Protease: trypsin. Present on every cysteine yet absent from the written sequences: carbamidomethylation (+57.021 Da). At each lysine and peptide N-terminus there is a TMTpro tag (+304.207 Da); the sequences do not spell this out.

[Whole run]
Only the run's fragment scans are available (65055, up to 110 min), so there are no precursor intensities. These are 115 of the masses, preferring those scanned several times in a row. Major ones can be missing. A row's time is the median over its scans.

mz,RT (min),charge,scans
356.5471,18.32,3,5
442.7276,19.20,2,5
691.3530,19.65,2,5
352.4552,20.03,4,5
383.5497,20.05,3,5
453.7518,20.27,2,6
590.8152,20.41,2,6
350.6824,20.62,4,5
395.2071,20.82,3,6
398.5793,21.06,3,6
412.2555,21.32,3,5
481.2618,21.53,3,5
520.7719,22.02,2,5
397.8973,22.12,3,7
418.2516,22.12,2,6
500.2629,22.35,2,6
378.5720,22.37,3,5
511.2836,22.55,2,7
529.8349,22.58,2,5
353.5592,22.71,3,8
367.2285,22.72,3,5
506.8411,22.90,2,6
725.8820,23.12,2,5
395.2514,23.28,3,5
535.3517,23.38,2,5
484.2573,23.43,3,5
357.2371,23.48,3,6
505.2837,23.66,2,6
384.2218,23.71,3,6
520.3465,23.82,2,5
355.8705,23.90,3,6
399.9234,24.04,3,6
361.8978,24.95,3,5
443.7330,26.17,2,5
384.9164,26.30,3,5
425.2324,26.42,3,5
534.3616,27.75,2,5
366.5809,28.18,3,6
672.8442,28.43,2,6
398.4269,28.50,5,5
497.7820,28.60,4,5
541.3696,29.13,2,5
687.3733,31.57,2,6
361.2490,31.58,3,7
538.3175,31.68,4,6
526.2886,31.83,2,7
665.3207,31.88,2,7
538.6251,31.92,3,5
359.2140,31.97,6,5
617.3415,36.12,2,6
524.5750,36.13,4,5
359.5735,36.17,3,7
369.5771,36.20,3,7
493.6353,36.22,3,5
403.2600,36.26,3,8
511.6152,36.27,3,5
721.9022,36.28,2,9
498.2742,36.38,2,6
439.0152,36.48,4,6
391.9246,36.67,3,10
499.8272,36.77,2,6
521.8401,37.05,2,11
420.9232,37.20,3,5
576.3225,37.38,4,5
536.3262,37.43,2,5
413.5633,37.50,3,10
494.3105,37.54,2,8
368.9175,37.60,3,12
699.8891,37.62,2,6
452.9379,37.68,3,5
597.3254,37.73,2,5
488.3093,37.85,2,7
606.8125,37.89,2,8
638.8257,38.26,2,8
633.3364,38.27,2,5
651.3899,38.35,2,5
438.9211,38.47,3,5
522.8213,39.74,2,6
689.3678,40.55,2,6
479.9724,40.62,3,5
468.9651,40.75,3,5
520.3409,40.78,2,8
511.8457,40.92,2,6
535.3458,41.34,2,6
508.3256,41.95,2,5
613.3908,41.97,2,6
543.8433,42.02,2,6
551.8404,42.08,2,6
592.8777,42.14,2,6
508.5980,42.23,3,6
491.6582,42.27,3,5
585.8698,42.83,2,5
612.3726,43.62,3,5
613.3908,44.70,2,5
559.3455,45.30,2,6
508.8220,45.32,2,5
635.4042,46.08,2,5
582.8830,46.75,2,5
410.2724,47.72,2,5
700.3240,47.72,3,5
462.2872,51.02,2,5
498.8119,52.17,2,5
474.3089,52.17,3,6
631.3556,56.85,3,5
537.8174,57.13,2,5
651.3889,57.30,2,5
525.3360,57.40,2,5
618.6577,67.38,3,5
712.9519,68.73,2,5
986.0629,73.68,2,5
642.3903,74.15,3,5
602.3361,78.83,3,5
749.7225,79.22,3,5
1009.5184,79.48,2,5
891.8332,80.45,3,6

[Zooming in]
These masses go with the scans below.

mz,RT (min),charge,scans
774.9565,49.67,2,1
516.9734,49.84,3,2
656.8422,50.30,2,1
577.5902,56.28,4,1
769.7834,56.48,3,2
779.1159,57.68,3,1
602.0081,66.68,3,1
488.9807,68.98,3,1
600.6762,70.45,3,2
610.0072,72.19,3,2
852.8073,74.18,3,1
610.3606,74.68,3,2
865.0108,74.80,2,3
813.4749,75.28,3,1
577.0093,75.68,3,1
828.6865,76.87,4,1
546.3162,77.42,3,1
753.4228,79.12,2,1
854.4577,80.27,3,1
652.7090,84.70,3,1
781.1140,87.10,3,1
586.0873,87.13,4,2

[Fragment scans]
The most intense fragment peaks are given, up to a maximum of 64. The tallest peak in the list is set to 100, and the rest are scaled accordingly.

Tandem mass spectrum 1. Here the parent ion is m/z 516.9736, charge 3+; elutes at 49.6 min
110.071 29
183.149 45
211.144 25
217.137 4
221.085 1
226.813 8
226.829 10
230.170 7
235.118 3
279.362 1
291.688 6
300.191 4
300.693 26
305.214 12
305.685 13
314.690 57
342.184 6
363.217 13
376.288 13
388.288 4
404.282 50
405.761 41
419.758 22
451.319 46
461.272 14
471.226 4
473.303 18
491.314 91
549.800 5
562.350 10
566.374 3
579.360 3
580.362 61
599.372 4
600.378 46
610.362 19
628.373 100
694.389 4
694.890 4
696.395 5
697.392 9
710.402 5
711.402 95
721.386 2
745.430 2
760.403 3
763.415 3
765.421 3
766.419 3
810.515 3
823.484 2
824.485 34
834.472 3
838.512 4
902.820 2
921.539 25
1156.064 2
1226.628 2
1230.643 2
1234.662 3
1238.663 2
Assigned peaks: y1 +K = 451.319, y2 +E = 580.362, y3 +M = 711.402, y4 +L = 824.485, y5 +P = 921.539, y5^2 = 461.272, b1 +V = 404.282, b2 +S = 491.314, b3 +H = 628.373, b3^2 = 314.690, b4^2 +P = 363.217, b5 +L = 838.512, b5^2 = 419.758, b7^2 +ME = 549.800, y2-H2O = 562.350, b2-H2O = 473.303, b3-H2O = 610.362, b3-H2O^2 = 305.685, a1 = 376.288, a3 = 600.378, a5 = 810.515, int PL-CO = 183.149, int PL = 211.144, int HP = 235.118, int PLM = 342.184, int PLME = 471.226, immonium H = 110.071, cleaved tag = 305.214
Best candidate: VSHPLMEK
Reliability: 0.99

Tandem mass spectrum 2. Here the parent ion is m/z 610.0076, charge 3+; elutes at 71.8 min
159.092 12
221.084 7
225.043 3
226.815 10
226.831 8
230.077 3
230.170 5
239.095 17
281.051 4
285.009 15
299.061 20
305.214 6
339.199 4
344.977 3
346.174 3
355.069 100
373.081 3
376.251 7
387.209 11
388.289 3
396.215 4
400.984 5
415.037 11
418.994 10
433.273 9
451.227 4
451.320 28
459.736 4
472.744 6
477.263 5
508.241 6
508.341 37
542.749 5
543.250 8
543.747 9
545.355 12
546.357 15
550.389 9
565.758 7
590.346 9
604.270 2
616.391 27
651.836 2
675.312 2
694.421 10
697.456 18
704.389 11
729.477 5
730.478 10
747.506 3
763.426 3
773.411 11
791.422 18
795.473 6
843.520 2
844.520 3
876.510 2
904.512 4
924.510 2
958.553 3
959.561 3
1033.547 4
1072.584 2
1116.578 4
Assigned peaks: y1 +K = 451.320, y2 +G = 508.341, y3 +W = 694.421, y4 +T = 795.473, y5 +E = 924.510, b2 +GS[Formyl] = 477.263, b3 +I = 590.346, b4 +N = 704.389, b5 +S = 791.422, b6 +L = 904.512, b7 +E = 1033.547, y3-NH3^2 = 339.199, b5-H2O = 773.411, b8-H2O = 1116.578, a5 = 763.426, a6 = 876.510, immonium W = 159.092, cleaved tag = 305.214
Best candidate: GS[Formyl]INSLETWGK
Reliability: 0.90

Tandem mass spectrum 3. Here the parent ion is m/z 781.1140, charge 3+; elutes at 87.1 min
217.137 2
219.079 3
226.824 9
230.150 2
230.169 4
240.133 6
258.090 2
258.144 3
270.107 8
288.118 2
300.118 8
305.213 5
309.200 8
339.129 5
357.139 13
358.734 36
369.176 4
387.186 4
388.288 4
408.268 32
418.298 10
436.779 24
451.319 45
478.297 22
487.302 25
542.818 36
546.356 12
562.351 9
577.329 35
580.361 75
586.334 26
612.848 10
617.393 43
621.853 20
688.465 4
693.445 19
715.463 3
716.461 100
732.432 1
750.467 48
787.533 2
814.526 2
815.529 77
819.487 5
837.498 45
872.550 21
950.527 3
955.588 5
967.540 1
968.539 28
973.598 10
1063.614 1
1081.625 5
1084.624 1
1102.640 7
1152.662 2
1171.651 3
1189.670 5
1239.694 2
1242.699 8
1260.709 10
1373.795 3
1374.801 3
Assigned peaks: y1 +K = 451.319, y2 +E = 580.361, y3 +I = 693.445, y4 +G = 750.467, y5 +S = 837.498, y6 +M = 968.539, y7 +I = 1081.625, y8 +A = 1152.662, y9 +S = 1239.694, b1 +I = 418.298, b2 +Q = 546.356, b3 +A = 617.393, b4 +V = 716.461, b5 +V = 815.529, b6 +G = 872.550, b7 +T = 973.598, b8 +E = 1102.640, b9 +S = 1189.670, b10 +A = 1260.709, b11 +I = 1373.795, y2-H2O = 562.351, y5-H2O = 819.487, y6-H2O = 950.527, y7-H2O = 1063.614, b7-H2O = 955.588, b8-H2O = 1084.624, b9-H2O = 1171.651, b10-H2O = 1242.699, a4 = 688.465, a5 = 787.533, int MS = 219.079, int VGT-H2O = 240.133, int VGT = 258.144, int GTE-H2O = 270.107, int GTE = 288.118, int VGTE = 387.186, cleaved tag = 305.213, b11 M+1 = 1374.801
Best candidate: IQAVVGTESAIMSGIEK
Reliability: 0.99

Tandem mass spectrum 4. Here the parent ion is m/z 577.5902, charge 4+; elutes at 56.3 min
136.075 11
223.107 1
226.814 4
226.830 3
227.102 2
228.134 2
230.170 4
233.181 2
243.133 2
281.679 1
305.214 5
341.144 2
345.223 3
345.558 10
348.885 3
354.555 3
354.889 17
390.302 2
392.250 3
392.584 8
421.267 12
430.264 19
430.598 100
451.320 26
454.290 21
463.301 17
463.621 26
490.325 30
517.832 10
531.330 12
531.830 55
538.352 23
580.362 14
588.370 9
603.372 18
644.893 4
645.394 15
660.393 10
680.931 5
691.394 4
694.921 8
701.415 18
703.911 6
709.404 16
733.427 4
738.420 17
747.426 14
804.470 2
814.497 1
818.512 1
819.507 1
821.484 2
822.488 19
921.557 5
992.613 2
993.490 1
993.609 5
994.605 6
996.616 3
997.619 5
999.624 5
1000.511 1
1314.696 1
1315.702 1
Assigned peaks: y1 +K = 451.320, y2 +S = 538.352, y3 +Y = 701.415, y4 +I = 814.497, b3^2 +LKE = 490.325, b5^2 +PE = 603.372, b6^2 +N = 660.393, b7^2 +S = 703.911, b8^2 +S = 747.426, b8-H2O^2 = 738.420, a1 = 390.302, int PEN = 341.144, immonium Y = 136.075, cleaved tag = 305.214
Best candidate: LKEPENSSIYSK
Reliability: 0.99

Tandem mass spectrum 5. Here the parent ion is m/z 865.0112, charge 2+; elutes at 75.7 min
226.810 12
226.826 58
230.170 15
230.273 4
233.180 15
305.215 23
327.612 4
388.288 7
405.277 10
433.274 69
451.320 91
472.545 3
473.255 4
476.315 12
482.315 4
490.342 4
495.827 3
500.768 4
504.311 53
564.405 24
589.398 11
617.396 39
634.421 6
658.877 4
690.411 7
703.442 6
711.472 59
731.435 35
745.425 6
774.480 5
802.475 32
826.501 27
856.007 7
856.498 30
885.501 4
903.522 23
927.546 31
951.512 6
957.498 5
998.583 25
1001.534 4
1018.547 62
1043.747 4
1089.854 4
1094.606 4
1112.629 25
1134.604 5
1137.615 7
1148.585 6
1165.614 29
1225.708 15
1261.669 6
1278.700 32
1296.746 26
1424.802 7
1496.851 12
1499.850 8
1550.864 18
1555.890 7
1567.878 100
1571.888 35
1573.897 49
Assigned peaks: y1 +K = 451.320, y2 +L = 564.405, y3 +F = 711.472, y4 +D = 826.501, y5 +T = 927.546, y6 +A = 998.583, y7 +N = 1112.629, y8 +L = 1225.708, y9 +A = 1296.746, b1 +Q = 433.274, b2 +A = 504.311, b3 +L = 617.396, b4 +N = 731.435, b5 +A = 802.475, b6 +T = 903.522, b7 +D = 1018.547, b8 +F = 1165.614, b9 +L = 1278.700, y7-H2O = 1094.606, b8-NH3 = 1148.585, b9-NH3 = 1261.669, a1 = 405.277, a2 = 476.315, a3 = 589.398, a4 = 703.442, a5 = 774.480, a8 = 1137.615, p-H2O^2 = 856.007, p-NH3^2 = 856.498, cleaved tag = 305.215
Best candidate: QALNATDFLK
Reliability: 0.99

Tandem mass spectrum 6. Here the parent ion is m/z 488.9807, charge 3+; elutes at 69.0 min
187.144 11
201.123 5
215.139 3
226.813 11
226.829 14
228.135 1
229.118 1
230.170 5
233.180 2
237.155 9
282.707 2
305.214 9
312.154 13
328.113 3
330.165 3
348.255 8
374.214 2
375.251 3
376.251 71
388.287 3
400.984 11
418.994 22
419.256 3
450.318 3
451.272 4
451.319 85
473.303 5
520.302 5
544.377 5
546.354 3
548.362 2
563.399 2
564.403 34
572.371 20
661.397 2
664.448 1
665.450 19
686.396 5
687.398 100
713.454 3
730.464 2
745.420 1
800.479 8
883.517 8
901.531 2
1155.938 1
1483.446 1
Assigned peaks: y1 +K = 451.319, y2 +I = 564.403, y2^2 = 282.707, y3 +T = 665.450, b1 +A = 376.251, b2 +P = 473.303, b3 +V = 572.371, b4 +D = 687.398, b5 +I = 800.479, b6 +T = 901.531, b6-H2O = 883.517, a1 = 348.255, a3 = 544.377, int IT-CO = 187.144, int DI-CO = 201.123, int IT = 215.139, int DI = 229.118, int PVD = 312.154, int DIT = 330.165, cleaved tag = 305.214
Best candidate: APVDITIK
Reliability: 0.99

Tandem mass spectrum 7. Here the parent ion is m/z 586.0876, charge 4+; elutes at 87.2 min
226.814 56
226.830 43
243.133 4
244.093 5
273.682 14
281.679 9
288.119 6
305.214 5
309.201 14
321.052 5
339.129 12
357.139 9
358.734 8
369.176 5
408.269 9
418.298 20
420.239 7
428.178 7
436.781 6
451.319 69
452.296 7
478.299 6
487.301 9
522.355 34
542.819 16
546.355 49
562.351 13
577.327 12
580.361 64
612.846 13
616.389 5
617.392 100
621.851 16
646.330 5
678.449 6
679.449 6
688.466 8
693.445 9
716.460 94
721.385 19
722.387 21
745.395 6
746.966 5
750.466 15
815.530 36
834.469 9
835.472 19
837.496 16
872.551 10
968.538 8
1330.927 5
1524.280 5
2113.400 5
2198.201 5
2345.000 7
Same neutral mass as scan 3, in a different charge state and at about the same time. The peaks in common include that scan's b5, b6, y1, y2, y3, y4, y5 and y6.
Assigned peaks: y1 +K = 451.319, y2 +E = 580.361, y3 +I = 693.445, y4 +G = 750.466, y5 +S = 837.496, y6 +M = 968.538, b1 +I = 418.298, b2 +Q = 546.355, b3 +A = 617.392, b4 +V = 716.460, b5 +V = 815.530, b6 +G = 872.551, y2-H2O = 562.351, y2-H2O^2 = 281.679, a4 = 688.466, int IE = 243.133, int GTE = 288.119, cleaved tag = 305.214
Best candidate: IQAVVGTESAIMSGIEK
Reliability: 0.99

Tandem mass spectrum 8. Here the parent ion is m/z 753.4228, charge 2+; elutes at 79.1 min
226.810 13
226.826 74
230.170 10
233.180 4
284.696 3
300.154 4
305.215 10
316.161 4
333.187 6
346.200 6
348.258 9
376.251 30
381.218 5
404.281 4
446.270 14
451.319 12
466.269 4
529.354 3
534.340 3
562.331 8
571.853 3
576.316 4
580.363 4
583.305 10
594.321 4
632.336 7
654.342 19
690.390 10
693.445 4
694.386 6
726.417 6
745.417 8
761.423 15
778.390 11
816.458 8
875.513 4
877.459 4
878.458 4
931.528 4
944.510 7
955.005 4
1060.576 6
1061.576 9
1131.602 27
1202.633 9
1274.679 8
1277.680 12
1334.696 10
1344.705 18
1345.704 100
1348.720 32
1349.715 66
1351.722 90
Assigned peaks: y3 +TGR = 333.187, y4 +I = 446.270, y6 +GE = 632.336, y7 +L = 745.417, y8 +A = 816.458, y9 +Q = 944.510, b1 +A = 376.251, b2 +W = 562.331, b3 +Q = 690.390, b4 +A = 761.423, b6 +LG = 931.528, b7 +E = 1060.576, y3-NH3 = 316.161, a1 = 348.258, a2 = 534.340, cleaved tag = 305.215
Best candidate: AWQALGEITGR
Reliability: 0.99

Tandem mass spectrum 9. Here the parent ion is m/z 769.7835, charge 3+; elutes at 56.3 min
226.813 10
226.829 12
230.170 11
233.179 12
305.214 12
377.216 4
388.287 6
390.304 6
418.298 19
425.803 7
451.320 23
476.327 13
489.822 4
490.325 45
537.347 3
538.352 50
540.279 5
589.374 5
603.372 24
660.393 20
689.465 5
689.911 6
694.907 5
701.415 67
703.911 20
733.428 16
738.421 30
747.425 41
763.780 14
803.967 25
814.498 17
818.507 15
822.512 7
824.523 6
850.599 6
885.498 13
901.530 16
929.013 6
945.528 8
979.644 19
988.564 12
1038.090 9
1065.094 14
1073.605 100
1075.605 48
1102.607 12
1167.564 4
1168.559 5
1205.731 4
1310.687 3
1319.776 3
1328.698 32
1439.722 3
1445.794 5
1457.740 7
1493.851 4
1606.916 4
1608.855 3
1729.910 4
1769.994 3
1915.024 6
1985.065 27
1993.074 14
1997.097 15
Same neutral mass as scan 4, in a different charge state and at about the same time. The peaks in common include that scan's b5^2, b6^2, b7^2, b8^2, y1, y2, y3 and y4.
Assigned peaks: y1 +K = 451.320, y2 +S = 538.352, y3 +Y = 701.415, y4 +I = 814.498, y5 +S = 901.530, y6 +S = 988.564, y7 +N = 1102.607, y9 +PE = 1328.698, y10 +E = 1457.740, y11^2 +K = 945.528, b1 +L = 418.298, b2 +K = 850.599, b2^2 = 425.803, b3 +E = 979.644, b3^2 = 490.325, b5 +PE = 1205.731, b5^2 = 603.372, b6 +N = 1319.776, b6^2 = 660.393, b7^2 +S = 703.911, b8 +S = 1493.851, b8^2 = 747.425, b9 +I = 1606.916, b9^2 = 803.967, b10 +Y = 1769.994, b10^2 = 885.498, b11^2 +S = 929.013, y9-H2O = 1310.687, y10-H2O = 1439.722, b7-H2O^2 = 694.907, b8-H2O^2 = 738.421, a1 = 390.304, p-H2O^3 = 763.780, cleaved tag = 305.214
Best candidate: LKEPENSSIYSK
Reliability: 0.99

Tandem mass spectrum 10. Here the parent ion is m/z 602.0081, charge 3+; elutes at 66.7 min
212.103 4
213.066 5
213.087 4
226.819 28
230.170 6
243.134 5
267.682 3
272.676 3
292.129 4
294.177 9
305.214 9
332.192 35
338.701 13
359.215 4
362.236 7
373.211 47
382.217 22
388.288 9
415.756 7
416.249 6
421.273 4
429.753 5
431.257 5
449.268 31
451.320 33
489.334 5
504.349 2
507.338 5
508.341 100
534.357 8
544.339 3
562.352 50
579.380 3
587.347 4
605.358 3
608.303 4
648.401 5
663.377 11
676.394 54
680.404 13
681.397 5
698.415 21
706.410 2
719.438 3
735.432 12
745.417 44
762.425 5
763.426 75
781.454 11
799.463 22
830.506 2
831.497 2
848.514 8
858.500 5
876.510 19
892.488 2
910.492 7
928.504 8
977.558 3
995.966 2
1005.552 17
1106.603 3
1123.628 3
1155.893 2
Assigned peaks: y1 +K = 451.320, y2 +G = 508.341, y3 +W[Trp->Kynurenin] = 698.415, y4 +T = 799.463, y5 +E = 928.504, b1 +G = 362.236, b2 +S = 449.268, b3 +I = 562.352, b4 +N = 676.394, b5 +S = 763.426, b6 +L = 876.510, b7 +E = 1005.552, b8 +T = 1106.603, y3-H2O = 680.404, y4-H2O = 781.454, y5-H2O = 910.492, b2-H2O = 431.257, b3-H2O = 544.339, b5-H2O = 745.417, b6-H2O = 858.500, a2 = 421.273, a3 = 534.357, a4 = 648.401, a5 = 735.432, a6 = 848.514, a7 = 977.558, int LE = 243.134, int TW[Trp->Kynurenin] = 292.129, cleaved tag = 305.214
Best candidate: GSINSLETW[Trp->Kynurenin]GK
Reliability: 0.90

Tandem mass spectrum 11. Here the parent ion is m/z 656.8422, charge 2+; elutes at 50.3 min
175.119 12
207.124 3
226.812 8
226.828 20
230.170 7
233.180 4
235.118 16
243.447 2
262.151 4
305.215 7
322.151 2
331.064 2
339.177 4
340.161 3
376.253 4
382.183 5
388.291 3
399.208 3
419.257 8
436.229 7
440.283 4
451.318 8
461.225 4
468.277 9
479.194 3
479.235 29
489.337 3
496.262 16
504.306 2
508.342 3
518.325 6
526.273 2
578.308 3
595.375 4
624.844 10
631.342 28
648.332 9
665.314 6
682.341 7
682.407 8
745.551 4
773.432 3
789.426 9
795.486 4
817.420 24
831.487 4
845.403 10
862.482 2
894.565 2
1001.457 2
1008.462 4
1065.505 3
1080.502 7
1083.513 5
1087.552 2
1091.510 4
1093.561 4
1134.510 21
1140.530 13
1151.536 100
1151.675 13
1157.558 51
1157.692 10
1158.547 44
Assigned peaks: y1 +R = 175.119, y2 +S = 262.151, y3 +H = 399.208, y4 +P = 496.262, y5 +W = 682.341, y6 +Y = 845.403, b1 +Y = 468.277, b2 +Y = 631.342, b3 +W = 817.420, b5^2 +PH = 526.273, y3-NH3 = 382.183, y4-NH3 = 479.235, y5-NH3 = 665.314, a1 = 440.283, a3 = 789.426, p-NH3^2 = 648.332, int PHS = 322.151, cleaved tag = 305.215
Best candidate: YYWPHSR
Reliability: 0.99

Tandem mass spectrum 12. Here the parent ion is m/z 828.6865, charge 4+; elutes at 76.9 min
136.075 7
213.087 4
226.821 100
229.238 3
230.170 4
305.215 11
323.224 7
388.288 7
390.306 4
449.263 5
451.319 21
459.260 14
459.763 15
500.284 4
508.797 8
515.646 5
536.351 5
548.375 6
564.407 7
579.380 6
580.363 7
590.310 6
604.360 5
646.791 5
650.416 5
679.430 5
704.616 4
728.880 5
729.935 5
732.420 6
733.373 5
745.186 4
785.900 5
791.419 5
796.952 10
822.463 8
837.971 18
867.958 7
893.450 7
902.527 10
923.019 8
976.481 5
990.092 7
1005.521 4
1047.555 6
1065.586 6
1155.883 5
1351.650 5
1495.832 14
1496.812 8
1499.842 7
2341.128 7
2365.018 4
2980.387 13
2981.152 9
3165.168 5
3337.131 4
Assigned peaks: y1 +K = 451.319, y2 +Q = 579.380, y4 +NE = 822.463, y7^2 +GYH = 590.310, y9 +GN[Deamidated] = 1351.650, b3 +AVE = 604.360, b4 +Q = 732.420, b6 +VA = 902.527, b7 +Y = 1065.586, b13^2 = 867.958, b11-H2O^2 = 728.880, immonium Y = 136.075, cleaved tag = 305.215
Best candidate: AVEQVAYHTGNFLLIGN[Deamidated]GYHNEQK
Reliability: 0.90

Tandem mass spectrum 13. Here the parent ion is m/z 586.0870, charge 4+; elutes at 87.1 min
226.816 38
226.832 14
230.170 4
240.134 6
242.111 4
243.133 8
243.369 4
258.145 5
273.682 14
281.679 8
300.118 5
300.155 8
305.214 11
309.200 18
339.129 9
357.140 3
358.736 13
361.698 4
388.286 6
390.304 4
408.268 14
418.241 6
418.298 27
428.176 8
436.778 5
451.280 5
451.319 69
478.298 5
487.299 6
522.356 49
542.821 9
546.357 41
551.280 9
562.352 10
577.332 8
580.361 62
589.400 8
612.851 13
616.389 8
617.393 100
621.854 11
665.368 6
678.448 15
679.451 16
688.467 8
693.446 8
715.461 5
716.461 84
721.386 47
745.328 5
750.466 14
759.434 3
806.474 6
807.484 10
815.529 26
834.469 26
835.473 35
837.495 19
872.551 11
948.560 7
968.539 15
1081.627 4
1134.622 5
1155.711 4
Same neutral mass as scan 3, in a different charge state and at about the same time. Recurring here: scan 3's b6, y1, y2, y3, y4, y5, y6 and y7.
Assigned peaks: y1 +K = 451.319, y2 +E = 580.361, y3 +I = 693.446, y4 +G = 750.466, y5 +S = 837.495, y6 +M = 968.539, y7 +I = 1081.627, b1 +I = 418.298, b2 +Q = 546.357, b3 +A = 617.393, b4 +V = 716.461, b5 +V = 815.529, b6 +G = 872.551, y2-H2O = 562.352, y2-H2O^2 = 281.679, a1 = 390.304, a3 = 589.400, a4 = 688.467, int VGT-H2O = 240.134, int IE = 243.133, int VGT = 258.145, int GIE = 300.155, cleaved tag = 305.214
Best candidate: IQAVVGTESAIMSGIEK
Reliability: 0.99
Looks chimeric with: DMIGILEGVAK (3+), giving y2 = 522.356, b2 = 551.280, y4 = 678.448, b4 = 721.386, y5 = 807.484, b5 = 834.469

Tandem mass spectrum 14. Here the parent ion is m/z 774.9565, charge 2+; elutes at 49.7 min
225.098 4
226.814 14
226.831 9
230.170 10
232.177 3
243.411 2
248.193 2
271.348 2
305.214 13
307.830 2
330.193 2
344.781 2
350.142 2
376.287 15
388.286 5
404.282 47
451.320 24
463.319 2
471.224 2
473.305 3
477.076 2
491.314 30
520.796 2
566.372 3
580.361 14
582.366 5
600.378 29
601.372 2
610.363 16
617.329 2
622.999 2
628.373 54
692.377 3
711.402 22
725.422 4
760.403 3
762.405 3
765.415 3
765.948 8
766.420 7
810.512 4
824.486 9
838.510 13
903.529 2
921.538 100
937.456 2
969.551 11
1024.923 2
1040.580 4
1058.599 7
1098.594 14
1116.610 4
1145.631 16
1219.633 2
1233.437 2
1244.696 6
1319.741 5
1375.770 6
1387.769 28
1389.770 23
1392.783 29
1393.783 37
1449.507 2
Same neutral mass as scan 1, in a different charge state and at about the same time. Shared peaks include that scan's b2, b3, b5, y1, y2, y3, y4 and y5.
Assigned peaks: y1 +K = 451.320, y2 +E = 580.361, y3 +M = 711.402, y4 +L = 824.486, y5 +P = 921.538, y6 +H = 1058.599, y7 +S = 1145.631, b1 +V = 404.282, b2 +S = 491.314, b3 +H = 628.373, b4 +P = 725.422, b5 +L = 838.510, b6 +M = 969.551, b7 +E = 1098.594, y5-H2O = 903.529, y6-H2O = 1040.580, y6-H2O^2 = 520.796, b2-H2O = 473.305, b3-H2O = 610.363, a1 = 376.287, a2 = 463.319, a3 = 600.378, a5 = 810.512, p-H2O^2 = 765.948, int SH = 225.098, int PLME = 471.224, cleaved tag = 305.214
Best candidate: VSHPLMEK
Reliability: 0.99

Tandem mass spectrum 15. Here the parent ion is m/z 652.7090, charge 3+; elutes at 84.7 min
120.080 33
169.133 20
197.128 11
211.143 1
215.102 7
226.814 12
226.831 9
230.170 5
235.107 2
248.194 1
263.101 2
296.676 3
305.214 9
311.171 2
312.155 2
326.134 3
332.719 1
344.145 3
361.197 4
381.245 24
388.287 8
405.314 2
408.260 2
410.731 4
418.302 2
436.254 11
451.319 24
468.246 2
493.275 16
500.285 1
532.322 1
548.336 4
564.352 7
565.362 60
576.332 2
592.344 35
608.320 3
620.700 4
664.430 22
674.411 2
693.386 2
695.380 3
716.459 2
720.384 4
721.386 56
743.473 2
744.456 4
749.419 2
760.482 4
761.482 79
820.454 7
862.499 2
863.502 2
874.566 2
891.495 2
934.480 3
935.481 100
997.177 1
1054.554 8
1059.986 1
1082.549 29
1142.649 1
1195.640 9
Assigned peaks: y1 +K = 451.319, y2 +N = 565.362, y3 +V = 664.430, y3^2 = 332.719, y4 +P = 761.482, y4^2 = 381.245, y5 +L = 874.566, b1 +M = 436.254, b2 +G = 493.275, b3 +V = 592.344, b4 +E = 721.386, b5 +V = 820.454, b6 +D = 935.481, b7 +F = 1082.549, b8 +L = 1195.640, y2-NH3 = 548.336, y4-H2O = 743.473, y4-NH3 = 744.456, a1 = 408.260, a3 = 564.352, a4 = 693.386, a7 = 1054.554, int PV-CO = 169.133, int PV = 197.128, int LP = 211.143, int VD = 215.102, int DF-CO = 235.107, int DF = 263.101, int PVN = 311.171, int EVD-H2O = 326.134, int EVD = 344.145, immonium F = 120.080, cleaved tag = 305.214
Best candidate: MGVEVDFLPVNK
Reliability: 0.99

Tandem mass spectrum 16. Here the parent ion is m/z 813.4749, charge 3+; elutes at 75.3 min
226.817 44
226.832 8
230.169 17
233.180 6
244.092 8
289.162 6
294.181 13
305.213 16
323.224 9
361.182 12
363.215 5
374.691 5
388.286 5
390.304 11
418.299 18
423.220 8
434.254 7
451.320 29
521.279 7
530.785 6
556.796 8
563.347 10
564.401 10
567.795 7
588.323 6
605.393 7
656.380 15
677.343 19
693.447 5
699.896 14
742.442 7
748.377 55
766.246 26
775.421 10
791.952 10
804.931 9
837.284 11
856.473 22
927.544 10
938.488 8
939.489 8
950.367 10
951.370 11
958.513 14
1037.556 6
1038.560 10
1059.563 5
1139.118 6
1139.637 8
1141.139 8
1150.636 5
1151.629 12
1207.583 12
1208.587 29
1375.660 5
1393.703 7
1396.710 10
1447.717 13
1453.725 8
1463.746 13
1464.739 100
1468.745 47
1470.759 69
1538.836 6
Assigned peaks: y1 +K = 451.320, y2 +L = 564.401, y5 +AEY = 927.544, y11 = 1538.836, b4^2 = 563.347, b6^2 +AD = 656.380, b7^2 +S = 699.896, b9^2 +LA = 791.952, b10^2 +E = 856.473, cleaved tag = 305.213
Best candidate: KYPQADSLAEYLK
Reliability: 0.90

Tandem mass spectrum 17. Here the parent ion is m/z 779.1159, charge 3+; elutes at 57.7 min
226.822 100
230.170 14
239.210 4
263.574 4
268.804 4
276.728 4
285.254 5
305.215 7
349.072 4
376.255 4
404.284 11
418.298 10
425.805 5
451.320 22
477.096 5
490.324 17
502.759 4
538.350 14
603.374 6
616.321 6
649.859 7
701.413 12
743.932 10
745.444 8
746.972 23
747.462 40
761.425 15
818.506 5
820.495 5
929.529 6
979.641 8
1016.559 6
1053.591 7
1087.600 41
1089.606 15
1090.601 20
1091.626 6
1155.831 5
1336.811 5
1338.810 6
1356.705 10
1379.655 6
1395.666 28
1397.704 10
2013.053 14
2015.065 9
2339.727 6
Compared with scan 4, the neutral mass is about 27.99 Da heavier. Shared peaks include scan 4's b3^2, b5^2, y1, y2 and y3. Moved by the same mass, divided by the ion's charge: that scan's b8^2 to 761.425.
Assigned peaks: y1 +K = 451.320, y2 +S = 538.350, y3 +Y = 701.413, y5 +S[Formyl]I = 929.529, y6 +S = 1016.559, y9 +PEN = 1356.705, b1 +L = 418.298, b2^2 +K = 425.805, b3 +E = 979.641, b3^2 = 490.324, b5^2 +PE = 603.374, b8^2 +NSS[Formyl] = 761.425, cleaved tag = 305.215
Best candidate: LKEPENSS[Formyl]IYSK
Reliability: 0.85

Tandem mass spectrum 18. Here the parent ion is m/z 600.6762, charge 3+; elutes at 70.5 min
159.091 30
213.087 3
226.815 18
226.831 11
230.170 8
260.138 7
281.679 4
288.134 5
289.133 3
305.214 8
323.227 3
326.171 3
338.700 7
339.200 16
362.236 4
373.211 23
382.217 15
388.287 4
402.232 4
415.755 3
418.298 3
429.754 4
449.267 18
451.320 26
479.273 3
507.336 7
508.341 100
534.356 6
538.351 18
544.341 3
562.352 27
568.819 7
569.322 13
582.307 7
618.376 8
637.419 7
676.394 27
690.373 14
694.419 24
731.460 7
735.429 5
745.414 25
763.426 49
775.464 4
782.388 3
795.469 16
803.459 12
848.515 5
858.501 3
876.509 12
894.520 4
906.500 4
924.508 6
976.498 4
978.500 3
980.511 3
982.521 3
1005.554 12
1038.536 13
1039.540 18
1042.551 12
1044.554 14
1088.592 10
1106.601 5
Against scan 10, this peptide measures about 4.00 Da lighter. Recurring here: scan 10's b3, b4, b5, b6, b7, b8, y1 and y2. Shifted by that mass: that scan's y3 to 694.419, y4 to 795.469, y5 to 924.508.
Assigned peaks: y1 +K = 451.320, y2 +G = 508.341, y3 +W = 694.419, y4 +T = 795.469, y5 +E = 924.508, b1 +G = 362.236, b2 +S = 449.267, b3 +I = 562.352, b4 +N = 676.394, b5 +S = 763.426, b6 +L = 876.509, b7 +E = 1005.554, b8 +T = 1106.601, y3-NH3^2 = 339.200, y5-H2O = 906.500, b3-H2O = 544.341, b5-H2O = 745.414, b6-H2O = 858.501, b8-H2O = 1088.592, a3 = 534.356, a5 = 735.429, a6 = 848.515, int TW-CO = 260.138, int TW = 288.134, immonium W = 159.091, cleaved tag = 305.214
Best candidate: GSINSLETWGK
Reliability: 0.99

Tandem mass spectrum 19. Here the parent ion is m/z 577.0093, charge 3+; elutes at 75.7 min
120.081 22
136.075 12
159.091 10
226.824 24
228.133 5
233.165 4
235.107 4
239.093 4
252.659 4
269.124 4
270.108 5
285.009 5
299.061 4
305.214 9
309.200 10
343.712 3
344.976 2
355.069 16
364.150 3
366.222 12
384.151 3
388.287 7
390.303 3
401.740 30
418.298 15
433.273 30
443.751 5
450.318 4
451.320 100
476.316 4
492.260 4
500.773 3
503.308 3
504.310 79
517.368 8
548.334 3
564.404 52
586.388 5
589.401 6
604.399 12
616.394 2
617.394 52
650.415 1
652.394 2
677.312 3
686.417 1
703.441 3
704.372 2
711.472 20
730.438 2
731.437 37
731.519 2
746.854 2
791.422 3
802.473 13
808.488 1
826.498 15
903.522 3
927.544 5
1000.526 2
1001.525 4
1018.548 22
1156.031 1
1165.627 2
Same neutral mass as scan 5, at another charge and at about the same time. Recurring here: scan 5's b6, b7, b8, y1, y2, y3, y4 and y5.
Assigned peaks: y1 +K = 451.320, y2 +L = 564.404, y3 +F = 711.472, y4 +D = 826.498, y5 +T = 927.544, b1 +Q = 433.273, b2 +A = 504.310, b3 +L = 617.394, b4 +N = 731.437, b5 +A = 802.473, b6 +T = 903.522, b7 +D = 1018.548, b8 +F = 1165.627, y4-H2O = 808.488, b7-NH3 = 1001.525, a2 = 476.316, a3 = 589.401, a4 = 703.441, int LN = 228.133, int TDF = 364.150, immonium F = 120.081, cleaved tag = 305.214
Best candidate: QALNATDFLK
Reliability: 0.99

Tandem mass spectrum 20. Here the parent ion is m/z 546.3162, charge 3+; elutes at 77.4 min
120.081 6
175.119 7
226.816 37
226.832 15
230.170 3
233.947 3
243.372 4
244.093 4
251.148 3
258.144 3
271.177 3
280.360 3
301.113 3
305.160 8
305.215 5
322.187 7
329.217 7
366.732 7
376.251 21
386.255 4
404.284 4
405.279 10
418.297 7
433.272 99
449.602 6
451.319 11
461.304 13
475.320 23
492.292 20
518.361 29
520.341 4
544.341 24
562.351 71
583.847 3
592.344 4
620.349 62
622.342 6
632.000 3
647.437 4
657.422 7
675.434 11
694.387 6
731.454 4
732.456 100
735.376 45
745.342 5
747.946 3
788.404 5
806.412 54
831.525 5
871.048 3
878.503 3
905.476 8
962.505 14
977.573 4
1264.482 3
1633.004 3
Assigned peaks: y1 +R = 175.119, y2 +F = 322.187, y4 +GI = 492.292, y6 +GA = 620.349, y7 +D = 735.376, y8 +A = 806.412, y9 +V = 905.476, y10 +G = 962.505, b1 +A = 376.251, b2 +V = 475.320, b3 +S = 562.351, b4 +I = 675.434, b5 +G = 732.456, b6 +V = 831.525, y2-NH3 = 305.160, y8-H2O = 788.404, y13-H2O^2 = 622.342, b3-H2O = 544.341, b4-H2O = 657.422, a4 = 647.437, int ADG = 244.093, int SIG = 258.144, int DGAG = 301.113, immonium F = 120.081, cleaved tag = 305.215
Best candidate: AVSIGVADGAGIFR
Reliability: 0.99

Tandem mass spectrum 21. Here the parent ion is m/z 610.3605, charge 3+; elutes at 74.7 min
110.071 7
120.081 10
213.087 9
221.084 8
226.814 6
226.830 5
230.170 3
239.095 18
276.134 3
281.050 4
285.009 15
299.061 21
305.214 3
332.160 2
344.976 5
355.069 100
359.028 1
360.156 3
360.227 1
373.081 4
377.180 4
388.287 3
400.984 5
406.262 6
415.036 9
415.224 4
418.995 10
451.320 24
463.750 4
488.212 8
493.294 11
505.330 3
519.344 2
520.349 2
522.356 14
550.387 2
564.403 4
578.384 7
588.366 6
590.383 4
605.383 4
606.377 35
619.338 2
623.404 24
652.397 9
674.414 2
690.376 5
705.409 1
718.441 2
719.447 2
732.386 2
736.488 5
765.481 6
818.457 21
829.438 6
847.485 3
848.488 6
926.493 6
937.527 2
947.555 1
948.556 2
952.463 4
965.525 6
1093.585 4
Assigned peaks: y1 +K = 451.320, y2 +A = 522.356, y3 +T = 623.404, y4 +I = 736.488, b1 +T = 406.262, b2 +S = 493.294, b3 +I = 606.377, b5 +PD = 818.457, b6 +F = 965.525, b7 +Q = 1093.585, y2-NH3 = 505.330, b3-H2O = 588.366, a3 = 578.384, a6 = 937.527, int PDF = 360.156, int PDFQ = 488.212, immonium F = 120.081, cleaved tag = 305.214
Best candidate: TSIPDFQITAK
Reliability: 0.99

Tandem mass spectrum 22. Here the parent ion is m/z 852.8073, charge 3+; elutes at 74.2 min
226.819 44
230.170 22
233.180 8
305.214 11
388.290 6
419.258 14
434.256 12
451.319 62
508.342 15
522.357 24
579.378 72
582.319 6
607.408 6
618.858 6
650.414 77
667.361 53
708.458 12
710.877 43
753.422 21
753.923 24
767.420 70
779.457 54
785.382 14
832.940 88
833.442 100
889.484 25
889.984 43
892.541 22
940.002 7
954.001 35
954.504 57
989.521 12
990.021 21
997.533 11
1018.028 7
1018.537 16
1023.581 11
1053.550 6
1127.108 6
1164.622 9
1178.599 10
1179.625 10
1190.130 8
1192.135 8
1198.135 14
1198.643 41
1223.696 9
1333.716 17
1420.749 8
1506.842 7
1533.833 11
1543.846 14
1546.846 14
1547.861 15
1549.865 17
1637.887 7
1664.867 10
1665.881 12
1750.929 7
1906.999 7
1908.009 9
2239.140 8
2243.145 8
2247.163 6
Assigned peaks: y1 +K = 451.319, y2 +A = 522.357, y3 +G = 579.378, y4 +A = 650.414, y5 +E = 779.457, y6 +I = 892.541, y7 +M = 1023.581, y9 +SL = 1223.696, b1 +N = 419.258, b9 = 1333.716, b9^2 = 667.361, b10 +S = 1420.749, b10^2 = 710.877, b11 +L = 1533.833, b11^2 = 767.420, b12 +M = 1664.867, b12^2 = 832.940, b13^2 +I = 889.484, b14 +E = 1906.999, b14^2 = 954.001, b15^2 +A = 989.521, b16^2 +G = 1018.028, b17^2 +A = 1053.550, cleaved tag = 305.214, b12^2 M+1 = 833.442, b13^2 M+1 = 889.984, b14^2 M+1 = 954.504, b15^2 M+1 = 990.021, b16^2 M+1 = 1018.537, b12 M+1 = 1665.881, b14 M+1 = 1908.009
Best candidate: NQFRPLASDSLMIEAGAK
Reliability: 0.99
Looks chimeric with: EMGYVLTVGK (2+), giving y2 = 508.342, y3 = 607.408, y4 = 708.458, b4 = 785.382, b6 = 997.533

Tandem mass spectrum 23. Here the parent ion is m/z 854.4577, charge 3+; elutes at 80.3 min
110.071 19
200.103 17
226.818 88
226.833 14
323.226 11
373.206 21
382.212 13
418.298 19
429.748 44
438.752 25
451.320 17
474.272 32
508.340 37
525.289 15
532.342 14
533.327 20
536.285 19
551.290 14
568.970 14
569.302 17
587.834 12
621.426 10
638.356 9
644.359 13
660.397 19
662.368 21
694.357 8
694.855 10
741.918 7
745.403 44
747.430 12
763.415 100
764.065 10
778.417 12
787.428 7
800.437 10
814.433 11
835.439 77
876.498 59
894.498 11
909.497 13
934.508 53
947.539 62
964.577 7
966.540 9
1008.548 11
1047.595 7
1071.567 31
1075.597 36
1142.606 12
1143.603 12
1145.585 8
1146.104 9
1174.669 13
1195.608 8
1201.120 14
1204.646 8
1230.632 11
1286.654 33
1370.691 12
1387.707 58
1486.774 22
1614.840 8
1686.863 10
Assigned peaks: y4 = 551.290, y6 +NL = 778.417, y7 +G = 835.439, y8 +V = 934.508, y9 +H = 1071.567, y9^2 = 536.285, y10 +A = 1142.606, y12 +GS = 1286.654, y13 +T = 1387.707, y13^2 = 694.357, y14 +V = 1486.774, y15 +Q = 1614.840, b1 +I = 418.298, b2 +D = 533.327, b3 +E = 662.368, b4 +T = 763.415, b5 +I = 876.498, b6 +A = 947.539, b7 +Q = 1075.597, b8 +V = 1174.669, b13^2 = 814.433, y13-NH3 = 1370.691, b3-H2O = 644.359, b4-H2O = 745.403, a7 = 1047.595, int AQ = 200.103, immonium H = 110.071, y13^2 M+1 = 694.855, y10 M+1 = 1143.603
Best candidate: IDETIAQVTGSAHVGNLYVNR
Reliability: 0.99

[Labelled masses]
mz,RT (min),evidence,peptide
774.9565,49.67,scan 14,VSHPLMEK
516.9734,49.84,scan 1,VSHPLMEK
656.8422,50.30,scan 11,YYWPHSR
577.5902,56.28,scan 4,LKEPENSSIYSK
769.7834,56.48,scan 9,LKEPENSSIYSK
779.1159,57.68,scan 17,LKEPENSS[Formyl]IYSK
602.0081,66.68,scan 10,GSINSLETW[Trp->Kynurenin]GK
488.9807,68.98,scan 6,APVDITIK
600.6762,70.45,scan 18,GSINSLETWGK
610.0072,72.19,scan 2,GS[Formyl]INSLETWGK
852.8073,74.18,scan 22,NQFRPLASDSLMIEAGAK
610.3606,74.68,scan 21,TSIPDFQITAK
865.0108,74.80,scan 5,QALNATDFLK
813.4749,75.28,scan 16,KYPQADSLAEYLK
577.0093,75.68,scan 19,QALNATDFLK
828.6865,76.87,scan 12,AVEQVAYHTGNFLLIGN[Deamidated]GYHNEQK
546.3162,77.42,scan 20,AVSIGVADGAGIFR
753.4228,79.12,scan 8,AWQALGEITGR
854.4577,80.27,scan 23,IDETIAQVTGSAHVGNLYVNR
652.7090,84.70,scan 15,MGVEVDFLPVNK
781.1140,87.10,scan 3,IQAVVGTESAIMSGIEK
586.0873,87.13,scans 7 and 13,IQAVVGTESAIMSGIEK